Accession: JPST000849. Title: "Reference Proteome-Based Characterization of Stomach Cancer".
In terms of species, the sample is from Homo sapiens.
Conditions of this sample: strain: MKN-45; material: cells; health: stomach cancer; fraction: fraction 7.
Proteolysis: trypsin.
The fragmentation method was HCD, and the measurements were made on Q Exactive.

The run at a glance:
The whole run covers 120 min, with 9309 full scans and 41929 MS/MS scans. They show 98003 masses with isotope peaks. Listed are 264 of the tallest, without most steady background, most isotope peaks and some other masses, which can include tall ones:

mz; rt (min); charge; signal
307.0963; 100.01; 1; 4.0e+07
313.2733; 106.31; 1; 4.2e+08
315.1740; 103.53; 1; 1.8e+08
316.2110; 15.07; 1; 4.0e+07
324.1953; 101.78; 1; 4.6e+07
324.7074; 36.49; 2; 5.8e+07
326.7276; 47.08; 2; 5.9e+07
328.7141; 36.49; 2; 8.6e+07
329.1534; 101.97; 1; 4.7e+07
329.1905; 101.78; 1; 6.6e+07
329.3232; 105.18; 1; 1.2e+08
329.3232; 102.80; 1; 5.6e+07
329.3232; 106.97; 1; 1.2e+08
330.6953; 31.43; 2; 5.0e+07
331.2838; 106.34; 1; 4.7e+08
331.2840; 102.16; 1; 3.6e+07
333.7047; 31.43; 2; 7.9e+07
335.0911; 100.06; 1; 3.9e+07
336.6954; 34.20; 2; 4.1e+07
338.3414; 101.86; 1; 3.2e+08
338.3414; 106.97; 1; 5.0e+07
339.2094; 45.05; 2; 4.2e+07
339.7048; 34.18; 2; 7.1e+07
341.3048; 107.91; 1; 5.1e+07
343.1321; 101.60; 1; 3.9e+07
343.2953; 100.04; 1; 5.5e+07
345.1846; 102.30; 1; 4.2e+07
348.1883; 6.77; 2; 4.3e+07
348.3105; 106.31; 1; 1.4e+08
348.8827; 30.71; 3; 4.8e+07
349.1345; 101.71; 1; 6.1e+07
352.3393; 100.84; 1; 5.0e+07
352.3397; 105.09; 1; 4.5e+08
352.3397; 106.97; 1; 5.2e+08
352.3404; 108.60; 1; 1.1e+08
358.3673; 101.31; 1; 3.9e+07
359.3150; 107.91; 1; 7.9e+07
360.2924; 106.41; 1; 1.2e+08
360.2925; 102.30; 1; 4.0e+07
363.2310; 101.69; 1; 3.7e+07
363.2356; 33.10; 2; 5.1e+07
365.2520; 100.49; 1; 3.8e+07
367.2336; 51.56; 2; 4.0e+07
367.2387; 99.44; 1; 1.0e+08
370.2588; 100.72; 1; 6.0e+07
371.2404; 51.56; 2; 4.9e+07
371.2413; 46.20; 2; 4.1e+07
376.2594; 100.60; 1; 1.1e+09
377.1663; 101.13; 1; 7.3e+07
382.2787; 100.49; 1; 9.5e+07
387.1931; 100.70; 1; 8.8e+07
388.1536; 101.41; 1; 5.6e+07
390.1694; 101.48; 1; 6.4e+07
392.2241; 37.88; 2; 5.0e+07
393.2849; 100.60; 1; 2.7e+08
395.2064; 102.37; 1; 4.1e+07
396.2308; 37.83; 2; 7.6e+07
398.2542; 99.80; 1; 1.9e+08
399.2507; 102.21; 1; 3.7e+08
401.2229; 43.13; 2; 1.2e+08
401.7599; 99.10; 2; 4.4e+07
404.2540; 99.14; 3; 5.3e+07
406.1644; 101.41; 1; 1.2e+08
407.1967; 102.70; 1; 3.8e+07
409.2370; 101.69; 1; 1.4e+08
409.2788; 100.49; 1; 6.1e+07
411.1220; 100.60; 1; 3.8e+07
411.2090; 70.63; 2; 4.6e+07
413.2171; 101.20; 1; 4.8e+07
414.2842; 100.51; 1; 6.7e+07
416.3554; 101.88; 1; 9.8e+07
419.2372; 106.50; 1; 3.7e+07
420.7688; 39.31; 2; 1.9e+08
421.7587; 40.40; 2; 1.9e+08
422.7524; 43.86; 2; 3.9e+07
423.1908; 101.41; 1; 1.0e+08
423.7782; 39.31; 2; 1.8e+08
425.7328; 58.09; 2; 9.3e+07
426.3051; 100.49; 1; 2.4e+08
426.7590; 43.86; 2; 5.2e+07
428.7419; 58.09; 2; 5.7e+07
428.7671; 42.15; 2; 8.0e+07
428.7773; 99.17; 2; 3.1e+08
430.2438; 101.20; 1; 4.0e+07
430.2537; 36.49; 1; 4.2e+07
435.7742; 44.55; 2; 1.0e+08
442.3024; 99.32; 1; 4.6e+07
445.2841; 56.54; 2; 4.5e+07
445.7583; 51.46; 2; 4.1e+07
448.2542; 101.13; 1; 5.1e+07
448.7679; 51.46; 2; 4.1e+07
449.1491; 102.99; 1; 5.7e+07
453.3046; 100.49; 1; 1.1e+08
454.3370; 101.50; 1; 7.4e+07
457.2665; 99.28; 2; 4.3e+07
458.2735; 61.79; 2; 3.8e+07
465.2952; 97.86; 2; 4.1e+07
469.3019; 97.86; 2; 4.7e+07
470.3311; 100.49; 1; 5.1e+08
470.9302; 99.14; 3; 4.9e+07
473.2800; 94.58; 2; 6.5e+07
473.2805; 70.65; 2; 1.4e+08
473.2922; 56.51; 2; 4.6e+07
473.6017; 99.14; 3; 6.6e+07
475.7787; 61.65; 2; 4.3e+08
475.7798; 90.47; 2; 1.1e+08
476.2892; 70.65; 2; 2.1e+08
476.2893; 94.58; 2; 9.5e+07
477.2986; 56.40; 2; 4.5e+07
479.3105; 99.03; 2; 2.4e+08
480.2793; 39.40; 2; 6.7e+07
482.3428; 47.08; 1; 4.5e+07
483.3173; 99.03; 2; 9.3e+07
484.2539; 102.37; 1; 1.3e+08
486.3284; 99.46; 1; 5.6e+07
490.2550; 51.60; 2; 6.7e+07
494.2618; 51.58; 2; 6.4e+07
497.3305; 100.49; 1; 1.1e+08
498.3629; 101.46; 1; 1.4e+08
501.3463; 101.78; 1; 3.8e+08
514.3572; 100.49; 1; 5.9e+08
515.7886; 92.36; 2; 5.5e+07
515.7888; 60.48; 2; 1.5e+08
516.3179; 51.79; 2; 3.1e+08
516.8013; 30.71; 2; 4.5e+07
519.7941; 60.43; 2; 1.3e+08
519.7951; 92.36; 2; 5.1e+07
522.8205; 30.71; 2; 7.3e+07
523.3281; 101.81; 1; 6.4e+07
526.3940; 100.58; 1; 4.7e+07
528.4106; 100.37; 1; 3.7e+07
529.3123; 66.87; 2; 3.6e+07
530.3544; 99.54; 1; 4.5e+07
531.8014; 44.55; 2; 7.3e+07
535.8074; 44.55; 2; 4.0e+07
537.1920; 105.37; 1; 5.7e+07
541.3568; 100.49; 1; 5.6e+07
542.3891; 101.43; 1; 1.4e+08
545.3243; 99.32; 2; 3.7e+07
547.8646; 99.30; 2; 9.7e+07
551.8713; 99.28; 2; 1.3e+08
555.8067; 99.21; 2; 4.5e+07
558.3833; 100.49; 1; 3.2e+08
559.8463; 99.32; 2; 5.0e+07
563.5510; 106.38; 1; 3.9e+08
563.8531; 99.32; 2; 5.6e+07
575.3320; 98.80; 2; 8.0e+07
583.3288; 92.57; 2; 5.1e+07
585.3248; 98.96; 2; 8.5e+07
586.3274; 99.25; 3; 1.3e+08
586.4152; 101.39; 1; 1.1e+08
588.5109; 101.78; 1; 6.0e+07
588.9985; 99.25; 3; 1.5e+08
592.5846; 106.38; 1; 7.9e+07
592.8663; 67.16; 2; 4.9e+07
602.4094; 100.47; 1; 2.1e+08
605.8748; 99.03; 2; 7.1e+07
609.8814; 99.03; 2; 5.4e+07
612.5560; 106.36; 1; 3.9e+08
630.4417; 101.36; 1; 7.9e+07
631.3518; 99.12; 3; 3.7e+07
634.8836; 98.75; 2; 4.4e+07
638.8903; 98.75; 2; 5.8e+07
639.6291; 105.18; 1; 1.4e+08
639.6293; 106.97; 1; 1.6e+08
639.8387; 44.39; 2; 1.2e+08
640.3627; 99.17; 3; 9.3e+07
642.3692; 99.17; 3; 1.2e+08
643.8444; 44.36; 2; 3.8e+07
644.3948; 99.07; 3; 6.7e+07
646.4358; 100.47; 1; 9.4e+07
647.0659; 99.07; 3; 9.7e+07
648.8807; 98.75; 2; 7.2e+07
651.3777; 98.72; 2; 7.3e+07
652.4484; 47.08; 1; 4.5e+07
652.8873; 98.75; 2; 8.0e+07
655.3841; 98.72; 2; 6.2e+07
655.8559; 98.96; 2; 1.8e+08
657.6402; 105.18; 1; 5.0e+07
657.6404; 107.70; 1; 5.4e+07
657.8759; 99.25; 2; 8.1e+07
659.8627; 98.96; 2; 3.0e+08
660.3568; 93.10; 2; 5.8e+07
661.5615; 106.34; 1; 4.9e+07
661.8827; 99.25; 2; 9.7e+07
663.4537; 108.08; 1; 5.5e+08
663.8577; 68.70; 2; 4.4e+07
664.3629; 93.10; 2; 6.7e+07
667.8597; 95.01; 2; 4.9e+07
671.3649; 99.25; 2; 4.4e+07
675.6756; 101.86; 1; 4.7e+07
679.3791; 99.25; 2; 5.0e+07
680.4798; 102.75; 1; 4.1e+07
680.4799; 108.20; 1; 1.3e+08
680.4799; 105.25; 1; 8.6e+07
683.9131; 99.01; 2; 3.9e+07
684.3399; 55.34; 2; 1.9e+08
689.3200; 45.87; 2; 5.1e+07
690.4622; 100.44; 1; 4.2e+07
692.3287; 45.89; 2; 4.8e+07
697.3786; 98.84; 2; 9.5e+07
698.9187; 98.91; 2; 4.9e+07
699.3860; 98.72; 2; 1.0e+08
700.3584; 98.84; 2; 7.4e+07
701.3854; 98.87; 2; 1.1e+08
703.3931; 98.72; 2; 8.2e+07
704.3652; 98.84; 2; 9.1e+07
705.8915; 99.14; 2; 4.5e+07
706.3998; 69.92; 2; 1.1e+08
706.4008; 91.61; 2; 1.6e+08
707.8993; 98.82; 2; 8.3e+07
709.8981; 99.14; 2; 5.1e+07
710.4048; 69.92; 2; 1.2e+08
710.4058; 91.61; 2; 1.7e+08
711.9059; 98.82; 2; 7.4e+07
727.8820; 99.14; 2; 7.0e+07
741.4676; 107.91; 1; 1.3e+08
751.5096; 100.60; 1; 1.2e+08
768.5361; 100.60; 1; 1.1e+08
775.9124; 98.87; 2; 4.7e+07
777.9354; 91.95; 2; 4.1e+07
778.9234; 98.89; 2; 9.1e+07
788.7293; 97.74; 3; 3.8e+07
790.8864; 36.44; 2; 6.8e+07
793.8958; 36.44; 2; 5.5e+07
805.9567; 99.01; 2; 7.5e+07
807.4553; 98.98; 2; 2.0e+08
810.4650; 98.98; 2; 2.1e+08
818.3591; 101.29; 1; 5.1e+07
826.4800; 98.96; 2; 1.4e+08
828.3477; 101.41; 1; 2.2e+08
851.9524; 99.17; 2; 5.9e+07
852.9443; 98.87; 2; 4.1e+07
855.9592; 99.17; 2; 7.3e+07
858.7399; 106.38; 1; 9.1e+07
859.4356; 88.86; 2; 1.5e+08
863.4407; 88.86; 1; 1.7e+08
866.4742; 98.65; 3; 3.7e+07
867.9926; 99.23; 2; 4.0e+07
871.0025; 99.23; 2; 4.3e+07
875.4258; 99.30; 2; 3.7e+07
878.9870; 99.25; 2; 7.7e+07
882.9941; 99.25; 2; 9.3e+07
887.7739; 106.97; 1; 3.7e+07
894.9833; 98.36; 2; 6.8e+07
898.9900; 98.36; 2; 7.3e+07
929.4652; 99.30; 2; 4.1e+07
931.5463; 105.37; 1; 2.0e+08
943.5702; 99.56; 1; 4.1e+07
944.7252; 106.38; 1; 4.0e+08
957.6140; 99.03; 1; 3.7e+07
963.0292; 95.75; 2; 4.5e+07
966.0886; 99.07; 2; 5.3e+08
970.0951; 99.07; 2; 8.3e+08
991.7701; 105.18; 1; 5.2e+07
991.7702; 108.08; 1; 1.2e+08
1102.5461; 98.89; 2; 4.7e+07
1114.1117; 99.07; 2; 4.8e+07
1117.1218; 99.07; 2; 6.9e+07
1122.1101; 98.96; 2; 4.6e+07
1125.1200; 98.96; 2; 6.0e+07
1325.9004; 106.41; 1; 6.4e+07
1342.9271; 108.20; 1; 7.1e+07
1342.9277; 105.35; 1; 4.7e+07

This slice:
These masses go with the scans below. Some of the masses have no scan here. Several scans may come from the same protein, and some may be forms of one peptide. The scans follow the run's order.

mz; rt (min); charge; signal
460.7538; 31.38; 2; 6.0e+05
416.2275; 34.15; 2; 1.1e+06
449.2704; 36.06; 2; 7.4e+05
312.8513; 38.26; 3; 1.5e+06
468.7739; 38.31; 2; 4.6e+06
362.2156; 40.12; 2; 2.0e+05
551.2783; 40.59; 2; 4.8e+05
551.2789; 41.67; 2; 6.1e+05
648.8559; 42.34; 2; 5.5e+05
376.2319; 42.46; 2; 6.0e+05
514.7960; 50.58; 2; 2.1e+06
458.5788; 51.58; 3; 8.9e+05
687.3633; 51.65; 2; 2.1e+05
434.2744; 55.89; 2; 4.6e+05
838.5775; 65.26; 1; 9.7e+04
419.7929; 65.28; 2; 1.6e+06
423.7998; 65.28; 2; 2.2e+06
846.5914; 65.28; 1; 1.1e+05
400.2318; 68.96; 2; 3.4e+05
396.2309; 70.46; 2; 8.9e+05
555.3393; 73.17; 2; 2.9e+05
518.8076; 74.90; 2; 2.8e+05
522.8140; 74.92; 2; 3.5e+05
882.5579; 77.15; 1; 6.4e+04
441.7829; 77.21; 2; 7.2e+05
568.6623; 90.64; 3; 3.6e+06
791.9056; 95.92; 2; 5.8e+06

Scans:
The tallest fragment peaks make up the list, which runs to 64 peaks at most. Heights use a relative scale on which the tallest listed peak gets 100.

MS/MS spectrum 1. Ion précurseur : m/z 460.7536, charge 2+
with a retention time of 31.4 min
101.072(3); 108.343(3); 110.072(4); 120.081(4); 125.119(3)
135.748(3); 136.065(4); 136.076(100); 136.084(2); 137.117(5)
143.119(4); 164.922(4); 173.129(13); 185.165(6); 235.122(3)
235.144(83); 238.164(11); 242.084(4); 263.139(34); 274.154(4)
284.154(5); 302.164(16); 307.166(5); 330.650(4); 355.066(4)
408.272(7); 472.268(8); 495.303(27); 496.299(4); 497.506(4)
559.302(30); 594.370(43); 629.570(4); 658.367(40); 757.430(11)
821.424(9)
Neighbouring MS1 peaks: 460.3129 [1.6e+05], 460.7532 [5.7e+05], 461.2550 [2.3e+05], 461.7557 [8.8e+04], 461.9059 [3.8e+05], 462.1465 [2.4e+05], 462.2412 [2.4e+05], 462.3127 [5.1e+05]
Likeliest peptide: VYVSGLM[Oxidation]K[Label:13C(6)15N(2)]
Certainty: firm
Ions assigned:
302.164 → y2
472.268 → y4
559.302 → y5
658.367 → y6
821.424 → y7
263.139 → b2
137.117 → y1-18
238.164 → y2-64
284.154 → y2-18
408.272 → y4-64
495.303 → y5-64
594.370 → y6-64
757.430 → y7-64
235.144 → a2
136.076 → imm. Y

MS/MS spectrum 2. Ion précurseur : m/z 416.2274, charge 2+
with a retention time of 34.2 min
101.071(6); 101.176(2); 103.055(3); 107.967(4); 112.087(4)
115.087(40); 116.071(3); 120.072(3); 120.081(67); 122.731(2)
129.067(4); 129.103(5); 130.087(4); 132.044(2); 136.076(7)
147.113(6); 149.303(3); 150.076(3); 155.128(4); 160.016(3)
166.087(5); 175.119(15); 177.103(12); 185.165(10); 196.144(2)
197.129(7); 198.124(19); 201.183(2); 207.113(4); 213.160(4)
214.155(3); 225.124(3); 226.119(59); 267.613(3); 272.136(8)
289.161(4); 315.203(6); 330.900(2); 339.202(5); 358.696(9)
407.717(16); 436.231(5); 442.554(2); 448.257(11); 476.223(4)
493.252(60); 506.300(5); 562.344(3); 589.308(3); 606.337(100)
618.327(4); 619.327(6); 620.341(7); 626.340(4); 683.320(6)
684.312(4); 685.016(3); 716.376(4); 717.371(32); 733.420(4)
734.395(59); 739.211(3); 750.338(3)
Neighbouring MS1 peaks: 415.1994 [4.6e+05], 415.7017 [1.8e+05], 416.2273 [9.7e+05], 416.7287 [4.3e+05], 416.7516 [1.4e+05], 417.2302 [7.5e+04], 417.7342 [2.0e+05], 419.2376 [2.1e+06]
Likeliest peptide: PQLGFNR
Certainty: firm
Ions assigned:
175.119 → y1
289.161 → y2
436.231 → y3
493.252 → y4
606.337 → y5
734.395 → y6
226.119 → b2
339.202 → b3
272.136 → y2-17
476.223 → y4-17
589.308 → y5-17
717.371 → y6-17
198.124 → a2
407.717 → precursor-17^2
101.071 → imm. Q
112.087 → imm. R-17
120.081 → imm. F

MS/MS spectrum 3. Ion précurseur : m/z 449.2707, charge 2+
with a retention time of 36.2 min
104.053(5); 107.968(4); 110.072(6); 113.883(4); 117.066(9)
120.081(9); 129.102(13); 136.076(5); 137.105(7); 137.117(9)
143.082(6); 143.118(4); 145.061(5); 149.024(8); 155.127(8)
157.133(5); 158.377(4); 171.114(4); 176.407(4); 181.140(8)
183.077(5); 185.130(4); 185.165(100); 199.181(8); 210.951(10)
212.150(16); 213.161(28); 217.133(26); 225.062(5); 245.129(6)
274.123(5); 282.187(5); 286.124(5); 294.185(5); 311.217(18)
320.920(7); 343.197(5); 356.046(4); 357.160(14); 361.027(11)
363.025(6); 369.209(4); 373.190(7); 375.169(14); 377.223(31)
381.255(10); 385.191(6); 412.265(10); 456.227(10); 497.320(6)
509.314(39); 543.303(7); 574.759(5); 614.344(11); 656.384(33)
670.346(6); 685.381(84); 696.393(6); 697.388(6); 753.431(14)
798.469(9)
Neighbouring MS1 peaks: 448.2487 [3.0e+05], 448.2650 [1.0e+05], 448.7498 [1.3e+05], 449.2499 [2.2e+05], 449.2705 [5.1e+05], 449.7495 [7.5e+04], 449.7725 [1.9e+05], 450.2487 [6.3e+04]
Likeliest peptide: VIAAMTVGK[Label:13C(6)15N(2)]
Certainty: firm
Ions assigned:
155.127 → y1
212.150 → y2
311.217 → y3
412.265 → y4
543.303 → y5
614.344 → y6
685.381 → y7
343.197 → y7^2
798.469 → y8
213.161 → b2
137.117 → y1-18
185.165 → a2
143.082 → internal-AA
157.133 → internal-IA-28
185.130 → internal-IA
274.123 → internal-AAM
375.169 → internal-AAMT
104.053 → imm. M

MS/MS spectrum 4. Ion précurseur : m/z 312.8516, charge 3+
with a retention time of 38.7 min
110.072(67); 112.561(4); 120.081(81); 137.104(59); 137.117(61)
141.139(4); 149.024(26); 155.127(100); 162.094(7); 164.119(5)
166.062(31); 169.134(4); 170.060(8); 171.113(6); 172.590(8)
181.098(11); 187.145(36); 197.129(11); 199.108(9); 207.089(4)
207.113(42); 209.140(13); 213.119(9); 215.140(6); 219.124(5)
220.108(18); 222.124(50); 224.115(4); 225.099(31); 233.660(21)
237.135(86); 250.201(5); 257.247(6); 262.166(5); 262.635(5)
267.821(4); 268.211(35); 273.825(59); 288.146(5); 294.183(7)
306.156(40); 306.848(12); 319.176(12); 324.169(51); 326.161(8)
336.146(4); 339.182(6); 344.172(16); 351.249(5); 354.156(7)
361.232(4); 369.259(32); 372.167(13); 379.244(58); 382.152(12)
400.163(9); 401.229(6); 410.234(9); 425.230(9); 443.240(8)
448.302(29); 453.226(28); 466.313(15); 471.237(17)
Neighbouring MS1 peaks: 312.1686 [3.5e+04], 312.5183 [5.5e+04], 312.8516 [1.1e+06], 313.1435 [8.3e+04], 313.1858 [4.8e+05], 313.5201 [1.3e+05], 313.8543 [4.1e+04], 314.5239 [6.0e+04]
Likeliest peptide: VHSFPTLK[Label:13C(6)15N(2)]
Certainty: firm
Ions assigned:
155.127 → y1
268.211 → y2
369.259 → y3
466.313 → y4
233.660 → y4^2
237.135 → b2
324.169 → b3
471.237 → b4
137.117 → y1-18
250.201 → y2-18
351.249 → y3-18
448.302 → y4-18
410.234 → y7-18^2
219.124 → b2-18
306.156 → b3-18
453.226 → b4-18
209.140 → a2
443.240 → a4
306.848 → precursor-18^3
171.113 → internal-PT-28
181.098 → internal-PT-18
187.145 → internal-TL-28
197.129 → internal-TL-18
199.108 → internal-PT
207.089 → internal-HS-18
215.140 → internal-TL
225.099 → internal-HS
354.156 → internal-HSF-18
372.167 → internal-HSF
110.072 → imm. H
120.081 → imm. F

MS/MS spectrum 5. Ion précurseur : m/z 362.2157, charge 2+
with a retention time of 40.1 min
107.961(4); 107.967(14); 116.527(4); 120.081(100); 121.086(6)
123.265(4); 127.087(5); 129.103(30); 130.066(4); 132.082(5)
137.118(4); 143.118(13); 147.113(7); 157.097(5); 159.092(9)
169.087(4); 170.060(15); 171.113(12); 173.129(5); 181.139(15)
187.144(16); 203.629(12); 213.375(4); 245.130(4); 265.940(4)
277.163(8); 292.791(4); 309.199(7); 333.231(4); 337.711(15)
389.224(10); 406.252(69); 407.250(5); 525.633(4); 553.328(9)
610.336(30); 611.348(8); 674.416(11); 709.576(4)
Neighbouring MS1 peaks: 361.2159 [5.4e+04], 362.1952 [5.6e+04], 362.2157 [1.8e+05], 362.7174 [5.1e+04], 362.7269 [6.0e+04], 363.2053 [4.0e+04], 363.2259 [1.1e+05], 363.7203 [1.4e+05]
Likeliest peptide: LGFPGAR[Label:13C(6)]
Certainty: firm
Ions assigned:
181.139 → y1
309.199 → y3
406.252 → y4
203.629 → y4^2
553.328 → y5
277.163 → y5^2
610.336 → y6
171.113 → b2
389.224 → y4-17
143.118 → a2
245.130 → internal-FP
120.081 → imm. F
121.086 → imm. F iso1

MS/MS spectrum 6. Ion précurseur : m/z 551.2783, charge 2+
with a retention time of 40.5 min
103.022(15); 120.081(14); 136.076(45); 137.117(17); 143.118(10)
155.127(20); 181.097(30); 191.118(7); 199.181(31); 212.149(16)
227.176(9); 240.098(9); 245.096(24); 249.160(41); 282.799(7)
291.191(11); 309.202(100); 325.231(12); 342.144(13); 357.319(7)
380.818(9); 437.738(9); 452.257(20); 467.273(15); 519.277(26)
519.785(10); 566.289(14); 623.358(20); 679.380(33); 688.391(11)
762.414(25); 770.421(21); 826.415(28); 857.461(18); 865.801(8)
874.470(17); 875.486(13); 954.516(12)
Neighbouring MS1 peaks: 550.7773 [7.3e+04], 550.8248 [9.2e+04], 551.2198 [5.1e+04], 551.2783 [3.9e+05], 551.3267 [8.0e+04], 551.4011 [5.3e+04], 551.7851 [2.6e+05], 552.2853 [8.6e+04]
Likeliest peptide: M[Oxidation]PSFGVSAPGK[Label:13C(6)15N(2)]
Certainty: firm
Ions assigned:
155.127 → y1
212.149 → y2
309.202 → y3
467.273 → y5
623.358 → y7
857.461 → y9
954.516 → y10
245.096 → b2
137.117 → y1-18
291.191 → y3-18
181.097 → b2-64
826.415 → b9-64
519.277 → precursor-64^2
120.081 → imm. F

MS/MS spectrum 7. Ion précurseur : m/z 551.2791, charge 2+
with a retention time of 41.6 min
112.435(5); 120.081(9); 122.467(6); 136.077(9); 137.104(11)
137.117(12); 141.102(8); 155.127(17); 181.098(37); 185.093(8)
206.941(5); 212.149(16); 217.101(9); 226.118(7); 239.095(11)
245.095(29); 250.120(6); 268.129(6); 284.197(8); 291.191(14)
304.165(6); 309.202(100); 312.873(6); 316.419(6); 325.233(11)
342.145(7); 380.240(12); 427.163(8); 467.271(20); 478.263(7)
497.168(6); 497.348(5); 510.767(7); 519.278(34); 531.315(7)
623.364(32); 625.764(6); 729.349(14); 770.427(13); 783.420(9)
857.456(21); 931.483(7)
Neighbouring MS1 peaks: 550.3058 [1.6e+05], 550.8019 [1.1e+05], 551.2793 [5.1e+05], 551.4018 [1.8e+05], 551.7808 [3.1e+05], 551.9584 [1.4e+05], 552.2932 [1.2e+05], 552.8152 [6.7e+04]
The same precursor as scan 6. Recurring here: scan 6's b2, y1, y2, y3, y5, y7 and y9.
Likeliest peptide: M[Oxidation]PSFGVSAPGK[Label:13C(6)15N(2)]
Certainty: firm
Ions assigned:
155.127 → y1
212.149 → y2
309.202 → y3
380.240 → y4
467.271 → y5
623.364 → y7
770.427 → y8
857.456 → y9
245.095 → b2
137.117 → y1-18
291.191 → y3-18
181.098 → b2-64
268.129 → b3-64
217.101 → a2
519.278 → precursor-64^2
185.093 → internal-PS
226.118 → internal-APG
304.165 → internal-FGV
120.081 → imm. F

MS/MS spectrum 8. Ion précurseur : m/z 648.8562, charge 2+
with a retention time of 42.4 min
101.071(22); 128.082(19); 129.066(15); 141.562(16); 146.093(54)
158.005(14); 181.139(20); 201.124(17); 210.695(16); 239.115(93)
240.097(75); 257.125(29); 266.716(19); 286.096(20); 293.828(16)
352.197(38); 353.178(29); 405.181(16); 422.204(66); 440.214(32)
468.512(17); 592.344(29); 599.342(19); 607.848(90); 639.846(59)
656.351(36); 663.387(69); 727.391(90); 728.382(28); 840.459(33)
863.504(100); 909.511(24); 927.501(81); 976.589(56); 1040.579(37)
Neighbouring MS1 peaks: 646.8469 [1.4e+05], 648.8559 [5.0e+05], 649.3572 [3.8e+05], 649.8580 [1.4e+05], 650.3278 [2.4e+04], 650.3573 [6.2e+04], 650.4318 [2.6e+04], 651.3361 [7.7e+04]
Likeliest peptide: QQISLATQM[Oxidation]VR[Label:13C(6)]
Certainty: firm
Ions assigned:
181.139 → y1
656.351 → y5
727.391 → y6
840.459 → y7
927.501 → y8
1040.579 → y9
257.125 → b2
663.387 → y6-64
863.504 → y8-64
976.589 → y9-64
239.115 → b2-18
240.097 → b2-17
352.197 → b3-18
353.178 → b3-17
440.214 → b4-17
101.071 → a1
639.846 → precursor-18^2
201.124 → internal-IS

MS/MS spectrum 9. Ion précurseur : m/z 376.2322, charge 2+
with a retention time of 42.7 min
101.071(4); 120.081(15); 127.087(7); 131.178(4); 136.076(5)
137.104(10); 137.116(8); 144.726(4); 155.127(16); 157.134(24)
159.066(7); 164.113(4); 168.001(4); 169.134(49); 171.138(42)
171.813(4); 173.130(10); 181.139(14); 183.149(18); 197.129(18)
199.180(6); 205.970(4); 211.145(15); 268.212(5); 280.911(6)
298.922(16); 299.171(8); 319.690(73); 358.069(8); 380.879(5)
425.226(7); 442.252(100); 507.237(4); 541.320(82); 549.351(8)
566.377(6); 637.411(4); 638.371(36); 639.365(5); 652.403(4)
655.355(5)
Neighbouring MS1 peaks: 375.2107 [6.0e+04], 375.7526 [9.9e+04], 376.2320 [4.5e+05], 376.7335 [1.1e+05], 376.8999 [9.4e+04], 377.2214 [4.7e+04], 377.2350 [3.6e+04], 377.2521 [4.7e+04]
Likeliest peptide: LPVGGFR[Label:13C(6)]
Certainty: firm
Ions assigned:
181.139 → y1
442.252 → y4
541.320 → y5
638.371 → y6
319.690 → y6^2
211.145 → b2
164.113 → y1-17
425.226 → y4-17
183.149 → a2
169.134 → internal-PV-28
197.129 → internal-PV
120.081 → imm. F

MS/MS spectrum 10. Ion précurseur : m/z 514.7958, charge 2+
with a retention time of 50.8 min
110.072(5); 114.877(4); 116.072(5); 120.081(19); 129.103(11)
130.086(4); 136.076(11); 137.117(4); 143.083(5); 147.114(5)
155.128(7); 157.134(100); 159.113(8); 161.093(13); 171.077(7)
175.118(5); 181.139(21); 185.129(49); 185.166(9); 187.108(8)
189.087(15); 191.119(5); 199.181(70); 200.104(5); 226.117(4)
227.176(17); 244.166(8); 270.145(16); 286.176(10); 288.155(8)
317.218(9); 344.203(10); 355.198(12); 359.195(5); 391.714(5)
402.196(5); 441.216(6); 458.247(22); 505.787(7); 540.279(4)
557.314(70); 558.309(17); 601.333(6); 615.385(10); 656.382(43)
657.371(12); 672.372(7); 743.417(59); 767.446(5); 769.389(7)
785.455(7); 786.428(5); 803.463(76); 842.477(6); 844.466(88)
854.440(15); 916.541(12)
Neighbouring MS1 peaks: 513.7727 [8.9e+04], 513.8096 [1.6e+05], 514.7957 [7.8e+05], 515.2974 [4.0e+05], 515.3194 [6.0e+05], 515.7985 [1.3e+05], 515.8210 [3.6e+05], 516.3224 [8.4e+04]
Likeliest peptide: ALTSVVNYR[Label:13C(6)]
Certainty: firm
Ions assigned:
181.139 → y1
344.203 → y2
458.247 → y3
557.314 → y4
656.382 → y5
743.417 → y6
844.466 → y7
185.129 → b2
286.176 → b3
441.216 → y3-17
355.198 → b4-18
157.134 → a2
505.787 → precursor-18^2
159.113 → internal-SV-28
161.093 → internal-TS-28
171.077 → internal-TS-18
187.108 → internal-SV
189.087 → internal-TS
270.145 → internal-TSV-18
288.155 → internal-TSV
136.076 → imm. Y

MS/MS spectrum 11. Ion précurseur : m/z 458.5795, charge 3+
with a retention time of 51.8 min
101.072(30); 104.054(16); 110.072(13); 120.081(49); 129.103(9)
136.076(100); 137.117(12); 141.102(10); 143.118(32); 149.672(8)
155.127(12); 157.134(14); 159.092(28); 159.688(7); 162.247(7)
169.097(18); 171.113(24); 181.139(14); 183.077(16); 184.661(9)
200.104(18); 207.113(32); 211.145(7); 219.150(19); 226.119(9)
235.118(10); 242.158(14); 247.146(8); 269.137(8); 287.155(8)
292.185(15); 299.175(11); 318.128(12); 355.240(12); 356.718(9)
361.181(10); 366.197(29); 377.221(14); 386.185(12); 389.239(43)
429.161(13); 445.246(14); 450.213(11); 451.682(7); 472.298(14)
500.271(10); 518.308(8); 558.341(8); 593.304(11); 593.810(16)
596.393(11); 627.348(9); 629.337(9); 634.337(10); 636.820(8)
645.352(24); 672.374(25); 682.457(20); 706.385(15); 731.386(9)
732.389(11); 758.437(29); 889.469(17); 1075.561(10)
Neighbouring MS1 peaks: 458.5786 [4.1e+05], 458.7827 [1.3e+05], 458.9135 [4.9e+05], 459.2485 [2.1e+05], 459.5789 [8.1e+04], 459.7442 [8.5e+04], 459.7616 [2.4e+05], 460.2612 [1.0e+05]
Likeliest peptide: VAQWMIQQPHK[Label:13C(6)15N(2)]
Certainty: firm
Ions assigned:
155.127 → y1
292.185 → y2
389.239 → y3
645.352 → y5
758.437 → y6
889.469 → y7
445.246 → y7^2
1075.561 → y8
171.113 → b2
299.175 → b3
137.117 → y1-18
500.271 → y4-17
593.810 → y9-17^2
143.118 → a2
386.185 → internal-AQW
101.072 → imm. Q
104.054 → imm. M
110.072 → imm. H
159.092 → imm. W

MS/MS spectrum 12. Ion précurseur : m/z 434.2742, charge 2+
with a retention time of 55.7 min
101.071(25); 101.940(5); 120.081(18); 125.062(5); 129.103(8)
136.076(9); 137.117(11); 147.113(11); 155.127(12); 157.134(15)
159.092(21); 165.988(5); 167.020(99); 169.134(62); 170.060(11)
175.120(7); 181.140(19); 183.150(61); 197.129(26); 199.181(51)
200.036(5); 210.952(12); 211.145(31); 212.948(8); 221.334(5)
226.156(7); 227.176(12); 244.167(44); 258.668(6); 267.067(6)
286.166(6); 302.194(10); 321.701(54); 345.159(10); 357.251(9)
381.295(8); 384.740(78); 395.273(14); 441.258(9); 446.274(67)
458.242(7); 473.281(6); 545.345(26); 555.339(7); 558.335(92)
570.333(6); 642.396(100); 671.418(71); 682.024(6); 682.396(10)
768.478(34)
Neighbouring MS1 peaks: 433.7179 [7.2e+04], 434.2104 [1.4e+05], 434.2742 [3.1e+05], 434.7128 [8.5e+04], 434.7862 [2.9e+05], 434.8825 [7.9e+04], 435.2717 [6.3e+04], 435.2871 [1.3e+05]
Likeliest peptide: VPLYTLR[Label:13C(6)]
Certainty: firm
Ions assigned:
181.140 → y1
395.273 → y3
558.335 → y4
671.418 → y5
768.478 → y6
384.740 → y6^2
197.129 → b2
473.281 → b4
169.134 → a2
136.076 → imm. Y

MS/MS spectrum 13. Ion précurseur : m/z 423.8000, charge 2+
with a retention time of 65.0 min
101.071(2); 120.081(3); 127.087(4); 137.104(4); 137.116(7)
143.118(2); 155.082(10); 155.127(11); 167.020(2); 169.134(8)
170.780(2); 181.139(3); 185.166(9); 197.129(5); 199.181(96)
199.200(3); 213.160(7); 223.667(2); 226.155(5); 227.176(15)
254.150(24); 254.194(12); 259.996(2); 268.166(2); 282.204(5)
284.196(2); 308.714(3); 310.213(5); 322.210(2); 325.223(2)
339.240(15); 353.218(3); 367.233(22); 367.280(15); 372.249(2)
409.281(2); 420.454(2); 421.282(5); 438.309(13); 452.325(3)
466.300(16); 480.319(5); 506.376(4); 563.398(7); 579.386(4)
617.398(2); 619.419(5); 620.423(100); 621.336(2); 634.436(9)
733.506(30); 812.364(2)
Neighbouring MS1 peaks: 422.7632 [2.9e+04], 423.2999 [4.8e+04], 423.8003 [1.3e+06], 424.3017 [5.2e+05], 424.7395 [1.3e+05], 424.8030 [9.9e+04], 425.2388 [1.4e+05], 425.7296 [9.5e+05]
Likeliest peptide: LLGPVLVK[Label:13C(6)15N(2)]
Certainty: firm
Ions assigned:
155.127 → y1
254.194 → y2
367.280 → y3
563.398 → y5
282.204 → y5^2
620.423 → y6
733.506 → y7
227.176 → b2
284.196 → b3
480.319 → b5
137.116 → y1-18
199.181 → a2
452.325 → a5
127.087 → internal-GP-28
155.082 → internal-GP
169.134 → internal-PV-28
185.166 → internal-VL-28
197.129 → internal-PV
213.160 → internal-VL
254.150 → internal-GPV
268.166 → internal-LGP
310.213 → internal-PVL
367.233 → internal-LGPV
409.281 → internal-PVLV

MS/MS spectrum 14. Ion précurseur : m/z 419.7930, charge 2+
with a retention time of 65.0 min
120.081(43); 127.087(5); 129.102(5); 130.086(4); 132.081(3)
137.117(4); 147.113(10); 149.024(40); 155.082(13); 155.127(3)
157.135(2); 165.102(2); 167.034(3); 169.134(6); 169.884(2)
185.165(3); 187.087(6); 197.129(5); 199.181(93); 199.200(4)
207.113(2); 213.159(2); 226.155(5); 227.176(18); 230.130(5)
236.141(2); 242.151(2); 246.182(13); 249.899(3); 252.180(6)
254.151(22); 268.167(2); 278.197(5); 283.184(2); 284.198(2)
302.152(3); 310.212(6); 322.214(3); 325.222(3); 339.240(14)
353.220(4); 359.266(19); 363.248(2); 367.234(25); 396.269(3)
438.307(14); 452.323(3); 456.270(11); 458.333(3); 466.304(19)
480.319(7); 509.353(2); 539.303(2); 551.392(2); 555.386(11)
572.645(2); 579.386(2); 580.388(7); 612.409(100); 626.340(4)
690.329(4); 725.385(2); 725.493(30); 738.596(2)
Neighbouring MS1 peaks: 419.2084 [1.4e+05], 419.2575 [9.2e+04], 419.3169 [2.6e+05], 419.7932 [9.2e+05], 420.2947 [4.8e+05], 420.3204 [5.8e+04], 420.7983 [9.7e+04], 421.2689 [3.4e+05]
Relative to scan 13, this peptide measures about 8.01 Da lighter. The peaks in common include that scan's b2, b3 and b5. Moved by the same mass, divided by the ion's charge: scan 13's y1 to 147.113, y2 to 246.182, y3 to 359.266, y5 to 555.386, y5^2 to 278.197.
Likeliest peptide: LLGPVLVK
Certainty: firm
Ions assigned:
147.113 → y1
246.182 → y2
359.266 → y3
458.333 → y4
555.386 → y5
278.197 → y5^2
612.409 → y6
725.493 → y7
363.248 → y7^2
227.176 → b2
284.198 → b3
480.319 → b5
129.102 → y1-18
130.086 → y1-17
199.181 → a2
452.323 → a5
127.087 → internal-GP-28
155.082 → internal-GP
169.134 → internal-PV-28
185.165 → internal-VL-28
197.129 → internal-PV
213.159 → internal-VL
254.151 → internal-GPV
268.167 → internal-LGP
310.212 → internal-PVL
367.234 → internal-LGPV

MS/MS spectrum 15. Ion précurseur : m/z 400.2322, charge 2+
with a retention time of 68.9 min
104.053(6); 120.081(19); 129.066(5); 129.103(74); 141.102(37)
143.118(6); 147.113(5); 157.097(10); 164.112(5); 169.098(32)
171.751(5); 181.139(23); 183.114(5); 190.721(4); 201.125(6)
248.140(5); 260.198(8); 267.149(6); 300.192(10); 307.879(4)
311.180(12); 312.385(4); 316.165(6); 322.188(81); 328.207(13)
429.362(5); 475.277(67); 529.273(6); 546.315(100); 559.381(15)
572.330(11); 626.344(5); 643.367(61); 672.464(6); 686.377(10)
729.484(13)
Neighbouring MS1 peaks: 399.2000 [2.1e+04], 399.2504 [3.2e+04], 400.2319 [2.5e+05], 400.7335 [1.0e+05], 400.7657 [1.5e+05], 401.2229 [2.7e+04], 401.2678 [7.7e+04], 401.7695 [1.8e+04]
Likeliest peptide: GVPAFFR[Label:13C(6)]
Certainty: firm
Ions assigned:
181.139 → y1
328.207 → y2
475.277 → y3
546.315 → y4
643.367 → y5
322.188 → y5^2
157.097 → b2
164.112 → y1-17
311.180 → y2-17
626.344 → y5-17
129.103 → a2
141.102 → internal-PA-28
169.098 → internal-PA
316.165 → internal-PAF
120.081 → imm. F

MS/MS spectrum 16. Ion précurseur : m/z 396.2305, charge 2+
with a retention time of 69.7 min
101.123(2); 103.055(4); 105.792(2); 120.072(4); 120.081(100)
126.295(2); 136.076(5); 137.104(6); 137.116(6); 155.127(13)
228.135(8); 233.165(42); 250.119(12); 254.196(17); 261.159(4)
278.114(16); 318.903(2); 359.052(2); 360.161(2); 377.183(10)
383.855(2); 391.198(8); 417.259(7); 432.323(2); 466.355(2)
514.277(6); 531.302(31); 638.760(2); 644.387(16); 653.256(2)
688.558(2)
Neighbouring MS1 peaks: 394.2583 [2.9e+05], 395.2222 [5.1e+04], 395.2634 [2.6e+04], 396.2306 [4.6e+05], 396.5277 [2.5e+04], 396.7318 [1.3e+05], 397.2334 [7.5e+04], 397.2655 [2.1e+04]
Likeliest peptide: FIRGGNK
Certainty: good
Ions assigned:
644.387 → y6
261.159 → b2
417.259 → b3
531.302 → b5
514.277 → b5-17
233.165 → a2
120.081 → imm. F

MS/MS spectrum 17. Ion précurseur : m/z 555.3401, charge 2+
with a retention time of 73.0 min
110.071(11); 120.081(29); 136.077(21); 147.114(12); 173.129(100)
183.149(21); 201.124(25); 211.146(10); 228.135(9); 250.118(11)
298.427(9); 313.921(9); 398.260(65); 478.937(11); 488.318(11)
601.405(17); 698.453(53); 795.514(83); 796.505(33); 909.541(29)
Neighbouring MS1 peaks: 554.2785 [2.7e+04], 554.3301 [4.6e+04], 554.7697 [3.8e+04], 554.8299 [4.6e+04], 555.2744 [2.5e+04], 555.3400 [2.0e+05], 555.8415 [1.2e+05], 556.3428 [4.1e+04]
Likeliest peptide: SLNPPLTIVR
Certainty: firm
Ions assigned:
488.318 → y4
601.405 → y5
698.453 → y6
795.514 → y7
398.260 → y7^2
909.541 → y8
201.124 → b2
173.129 → a2
183.149 → internal-PL-28
211.146 → internal-PL
228.135 → internal-LN

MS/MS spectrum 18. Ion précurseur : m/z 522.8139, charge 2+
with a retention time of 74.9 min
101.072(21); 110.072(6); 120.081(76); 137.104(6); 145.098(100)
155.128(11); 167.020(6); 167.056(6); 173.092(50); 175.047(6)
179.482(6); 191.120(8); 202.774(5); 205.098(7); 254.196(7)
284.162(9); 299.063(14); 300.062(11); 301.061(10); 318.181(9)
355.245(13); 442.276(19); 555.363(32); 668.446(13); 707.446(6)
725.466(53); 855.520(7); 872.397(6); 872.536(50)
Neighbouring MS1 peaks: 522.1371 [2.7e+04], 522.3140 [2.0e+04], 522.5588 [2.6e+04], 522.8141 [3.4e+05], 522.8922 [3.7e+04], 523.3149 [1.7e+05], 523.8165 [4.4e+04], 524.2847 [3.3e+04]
Likeliest peptide: TAFGIISTVK[Label:13C(6)15N(2)]
Certainty: firm
Ions assigned:
155.128 → y1
254.196 → y2
355.245 → y3
442.276 → y4
555.363 → y5
668.446 → y6
725.466 → y7
872.536 → y8
173.092 → b2
855.520 → y8-17
145.098 → a2
205.098 → internal-FG
318.181 → internal-FGI
120.081 → imm. F

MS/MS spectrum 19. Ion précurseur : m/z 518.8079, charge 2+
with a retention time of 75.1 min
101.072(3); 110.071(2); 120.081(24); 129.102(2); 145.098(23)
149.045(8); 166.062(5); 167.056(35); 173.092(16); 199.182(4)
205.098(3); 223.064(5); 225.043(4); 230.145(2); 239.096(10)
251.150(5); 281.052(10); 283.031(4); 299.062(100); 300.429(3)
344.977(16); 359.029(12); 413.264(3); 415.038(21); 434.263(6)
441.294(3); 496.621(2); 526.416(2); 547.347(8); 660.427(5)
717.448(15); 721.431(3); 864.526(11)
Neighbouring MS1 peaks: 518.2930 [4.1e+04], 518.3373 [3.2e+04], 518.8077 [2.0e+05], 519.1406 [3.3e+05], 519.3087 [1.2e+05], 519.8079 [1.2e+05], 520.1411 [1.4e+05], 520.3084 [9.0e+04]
Against scan 18, the neutral mass is about 8.01 Da lighter. Recurring here: that scan's b2. Shifted by that mass: that scan's y4 to 434.263, y5 to 547.347, y6 to 660.427, y7 to 717.448, y8 to 864.526.
Likeliest peptide: TAFGIISTVK
Certainty: firm
Ions assigned:
434.263 → y4
547.347 → y5
660.427 → y6
717.448 → y7
864.526 → y8
173.092 → b2
129.102 → y1-18
145.098 → a2
120.081 → imm. F

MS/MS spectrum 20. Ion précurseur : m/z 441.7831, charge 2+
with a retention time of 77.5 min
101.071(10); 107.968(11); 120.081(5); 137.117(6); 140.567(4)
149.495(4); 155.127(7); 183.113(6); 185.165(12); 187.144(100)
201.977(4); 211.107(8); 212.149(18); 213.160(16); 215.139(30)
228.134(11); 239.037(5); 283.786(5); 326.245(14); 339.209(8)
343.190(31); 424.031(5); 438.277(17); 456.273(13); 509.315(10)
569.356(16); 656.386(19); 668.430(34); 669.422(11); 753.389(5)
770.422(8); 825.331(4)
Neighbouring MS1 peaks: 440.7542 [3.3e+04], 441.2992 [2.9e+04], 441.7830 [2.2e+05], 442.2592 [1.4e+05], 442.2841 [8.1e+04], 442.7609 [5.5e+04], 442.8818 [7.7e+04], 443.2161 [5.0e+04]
Likeliest peptide: TLVLLMGK[Label:13C(6)15N(2)]
Certainty: firm
Ions assigned:
155.127 → y1
212.149 → y2
343.190 → y3
456.273 → y4
569.356 → y5
668.430 → y6
215.139 → b2
137.117 → y1-18
187.144 → a2
185.165 → internal-LV-28
213.160 → internal-LV
326.245 → internal-LVL

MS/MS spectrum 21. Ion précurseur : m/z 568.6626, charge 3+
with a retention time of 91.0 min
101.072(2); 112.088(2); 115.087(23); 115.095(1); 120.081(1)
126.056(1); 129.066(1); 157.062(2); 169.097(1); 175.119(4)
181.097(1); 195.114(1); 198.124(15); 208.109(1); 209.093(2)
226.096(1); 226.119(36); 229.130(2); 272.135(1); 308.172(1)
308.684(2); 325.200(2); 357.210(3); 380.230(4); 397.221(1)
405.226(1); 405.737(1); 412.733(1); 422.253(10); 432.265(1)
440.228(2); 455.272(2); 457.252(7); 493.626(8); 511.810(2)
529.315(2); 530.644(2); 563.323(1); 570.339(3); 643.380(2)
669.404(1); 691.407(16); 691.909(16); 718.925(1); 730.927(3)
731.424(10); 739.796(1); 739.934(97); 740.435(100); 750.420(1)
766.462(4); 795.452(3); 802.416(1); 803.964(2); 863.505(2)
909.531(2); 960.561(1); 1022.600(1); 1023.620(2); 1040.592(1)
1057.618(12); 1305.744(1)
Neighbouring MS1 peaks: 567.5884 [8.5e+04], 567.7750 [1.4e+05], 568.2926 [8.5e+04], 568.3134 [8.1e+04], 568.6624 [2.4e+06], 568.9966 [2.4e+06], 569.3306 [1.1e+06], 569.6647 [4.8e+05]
Likeliest peptide: PQPPARPPPPVLPANR
Certainty: firm
Ions assigned:
175.119 → y1
457.252 → y4
229.130 → y4^2
570.339 → y5
669.404 → y6
766.462 → y7
863.505 → y8
960.561 → y9
1057.618 → y10
529.315 → y10^2
691.407 → y13^2
739.934 → y14^2
493.626 → y14^3
803.964 → y15^2
226.119 → b2
272.135 → y2-17
440.228 → y4-17
1040.592 → y10-17
731.424 → y14-17^2
795.452 → y15-17^2
208.109 → b2-18
209.093 → b2-17
198.124 → a2
169.097 → internal-PA
195.114 → internal-PP
325.200 → internal-PAR
422.253 → internal-PPAR
101.072 → imm. Q
112.088 → imm. R-17
691.909 → y13^2 iso1
740.435 → y14^2 iso1

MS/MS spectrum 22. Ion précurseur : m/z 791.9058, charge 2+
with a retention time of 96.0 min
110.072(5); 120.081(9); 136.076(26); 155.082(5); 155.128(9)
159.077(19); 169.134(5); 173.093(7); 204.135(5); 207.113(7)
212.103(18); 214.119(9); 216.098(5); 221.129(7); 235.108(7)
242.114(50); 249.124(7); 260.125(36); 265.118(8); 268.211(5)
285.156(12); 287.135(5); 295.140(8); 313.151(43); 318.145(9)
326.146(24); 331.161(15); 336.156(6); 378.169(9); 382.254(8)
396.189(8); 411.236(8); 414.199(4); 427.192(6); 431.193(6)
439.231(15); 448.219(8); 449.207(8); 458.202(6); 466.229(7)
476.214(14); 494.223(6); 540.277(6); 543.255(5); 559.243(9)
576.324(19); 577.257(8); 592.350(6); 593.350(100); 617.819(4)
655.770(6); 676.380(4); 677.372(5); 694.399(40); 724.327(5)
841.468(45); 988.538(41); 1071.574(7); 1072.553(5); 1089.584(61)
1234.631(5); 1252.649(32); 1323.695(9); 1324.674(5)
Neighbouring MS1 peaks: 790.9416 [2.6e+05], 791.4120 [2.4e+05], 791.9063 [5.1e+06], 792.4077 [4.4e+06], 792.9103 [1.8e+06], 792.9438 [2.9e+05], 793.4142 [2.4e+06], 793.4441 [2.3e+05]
Likeliest peptide: TGTAYTFFTPNNIK[Label:13C(6)15N(2)]
Certainty: firm
Ions assigned:
155.128 → y1
268.211 → y2
382.254 → y3
593.350 → y5
694.399 → y6
841.468 → y7
988.538 → y8
1089.584 → y9
1252.649 → y10
1323.695 → y11
159.077 → b2
260.125 → b3
331.161 → b4
494.223 → b5
576.324 → y5-17
677.372 → y6-17
1071.574 → y9-18
1072.553 → y9-17
1234.631 → y10-18
617.819 → y10-18^2
242.114 → b3-18
313.151 → b4-18
476.214 → b5-18
577.257 → b6-18
724.327 → b7-18
466.229 → a5
155.082 → internal-TA-18
173.093 → internal-TA
207.113 → internal-AY-28
212.103 → internal-PN
221.129 → internal-TF-28
235.108 → internal-AY
249.124 → internal-TF
265.118 → internal-YT
318.145 → internal-TAY-18
326.146 → internal-PNN
336.156 → internal-TAY
427.192 → internal-TPNN
439.231 → internal-PNNI
120.081 → imm. F
136.076 → imm. Y

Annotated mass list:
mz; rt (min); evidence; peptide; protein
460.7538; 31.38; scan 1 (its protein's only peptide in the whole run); VYVSGLM[Oxidation]K[Label:13C(6)15N(2)]; APMAP (rests on one peptide)
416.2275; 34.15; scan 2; PQLGFNR; XRN2
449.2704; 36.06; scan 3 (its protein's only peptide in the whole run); VIAAMTVGK[Label:13C(6)15N(2)]; AP2B1 (rests on one peptide)
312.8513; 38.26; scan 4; VHSFPTLK[Label:13C(6)15N(2)]; P4HB
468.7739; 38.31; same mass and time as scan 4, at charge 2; VHSFPTLK[Label:13C(6)15N(2)]; P4HB
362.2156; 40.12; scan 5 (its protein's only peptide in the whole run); LGFPGAR[Label:13C(6)]; NMRAL1 (rests on one peptide)
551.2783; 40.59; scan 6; M[Oxidation]PSFGVSAPGK[Label:13C(6)15N(2)]; AHNAK2
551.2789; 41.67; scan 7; M[Oxidation]PSFGVSAPGK[Label:13C(6)15N(2)]; AHNAK2
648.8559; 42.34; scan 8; QQISLATQM[Oxidation]VR[Label:13C(6)]; CCT5
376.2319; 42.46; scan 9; LPVGGFR[Label:13C(6)]; TRIP12
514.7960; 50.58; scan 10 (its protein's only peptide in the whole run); ALTSVVNYR[Label:13C(6)]; CUL2 (rests on one peptide)
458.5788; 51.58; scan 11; VAQWMIQQPHK[Label:13C(6)15N(2)]; ADK
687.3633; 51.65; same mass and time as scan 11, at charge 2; VAQWMIQQPHK[Label:13C(6)15N(2)]; ADK
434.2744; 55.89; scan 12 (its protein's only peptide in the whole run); VPLYTLR[Label:13C(6)]; NUDT16 (rests on one peptide)
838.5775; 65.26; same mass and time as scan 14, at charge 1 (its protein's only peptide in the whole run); LLGPVLVK; PFDN6 (rests on one peptide)
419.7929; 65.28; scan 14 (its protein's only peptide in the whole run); LLGPVLVK; PFDN6 (rests on one peptide)
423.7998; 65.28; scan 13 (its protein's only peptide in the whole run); LLGPVLVK[Label:13C(6)15N(2)]; PFDN6 (rests on one peptide)
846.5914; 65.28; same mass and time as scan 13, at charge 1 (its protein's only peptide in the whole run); LLGPVLVK[Label:13C(6)15N(2)]; PFDN6 (rests on one peptide)
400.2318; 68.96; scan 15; GVPAFFR[Label:13C(6)]; XRN2
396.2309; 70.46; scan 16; FIRGGNK; CCT5
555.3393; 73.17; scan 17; SLNPPLTIVR; TRIP12
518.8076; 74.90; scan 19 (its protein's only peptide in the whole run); TAFGIISTVK; RPP30 (rests on one peptide)
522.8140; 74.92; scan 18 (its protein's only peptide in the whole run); TAFGIISTVK[Label:13C(6)15N(2)]; RPP30 (rests on one peptide)
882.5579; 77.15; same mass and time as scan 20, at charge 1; TLVLLMGK[Label:13C(6)15N(2)]; PFN1
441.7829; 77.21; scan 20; TLVLLMGK[Label:13C(6)15N(2)]; PFN1
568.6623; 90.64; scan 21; PQPPARPPPPVLPANR; PDCD6IP
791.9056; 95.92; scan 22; TGTAYTFFTPNNIK[Label:13C(6)15N(2)]; DDX5

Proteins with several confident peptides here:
- Scans 2 and 15: 2 peptides of 5'-3' exoribonuclease 2 (XRN2, Q9H0D6). These scans cover residues 2-8 and 797-803 of its 950 residues.
- Scans 8 and 16: 2 peptides of T-complex protein 1 subunit epsilon (CCT5, P48643). These scans cover residues 386-392 and 515-525 of its 541 residues.
- Scans 9 and 17: 2 peptides of E3 ubiquitin-protein ligase TRIP12 (TRIP12, Q14669). These scans cover residues 1924-1940 of its 1992 residues.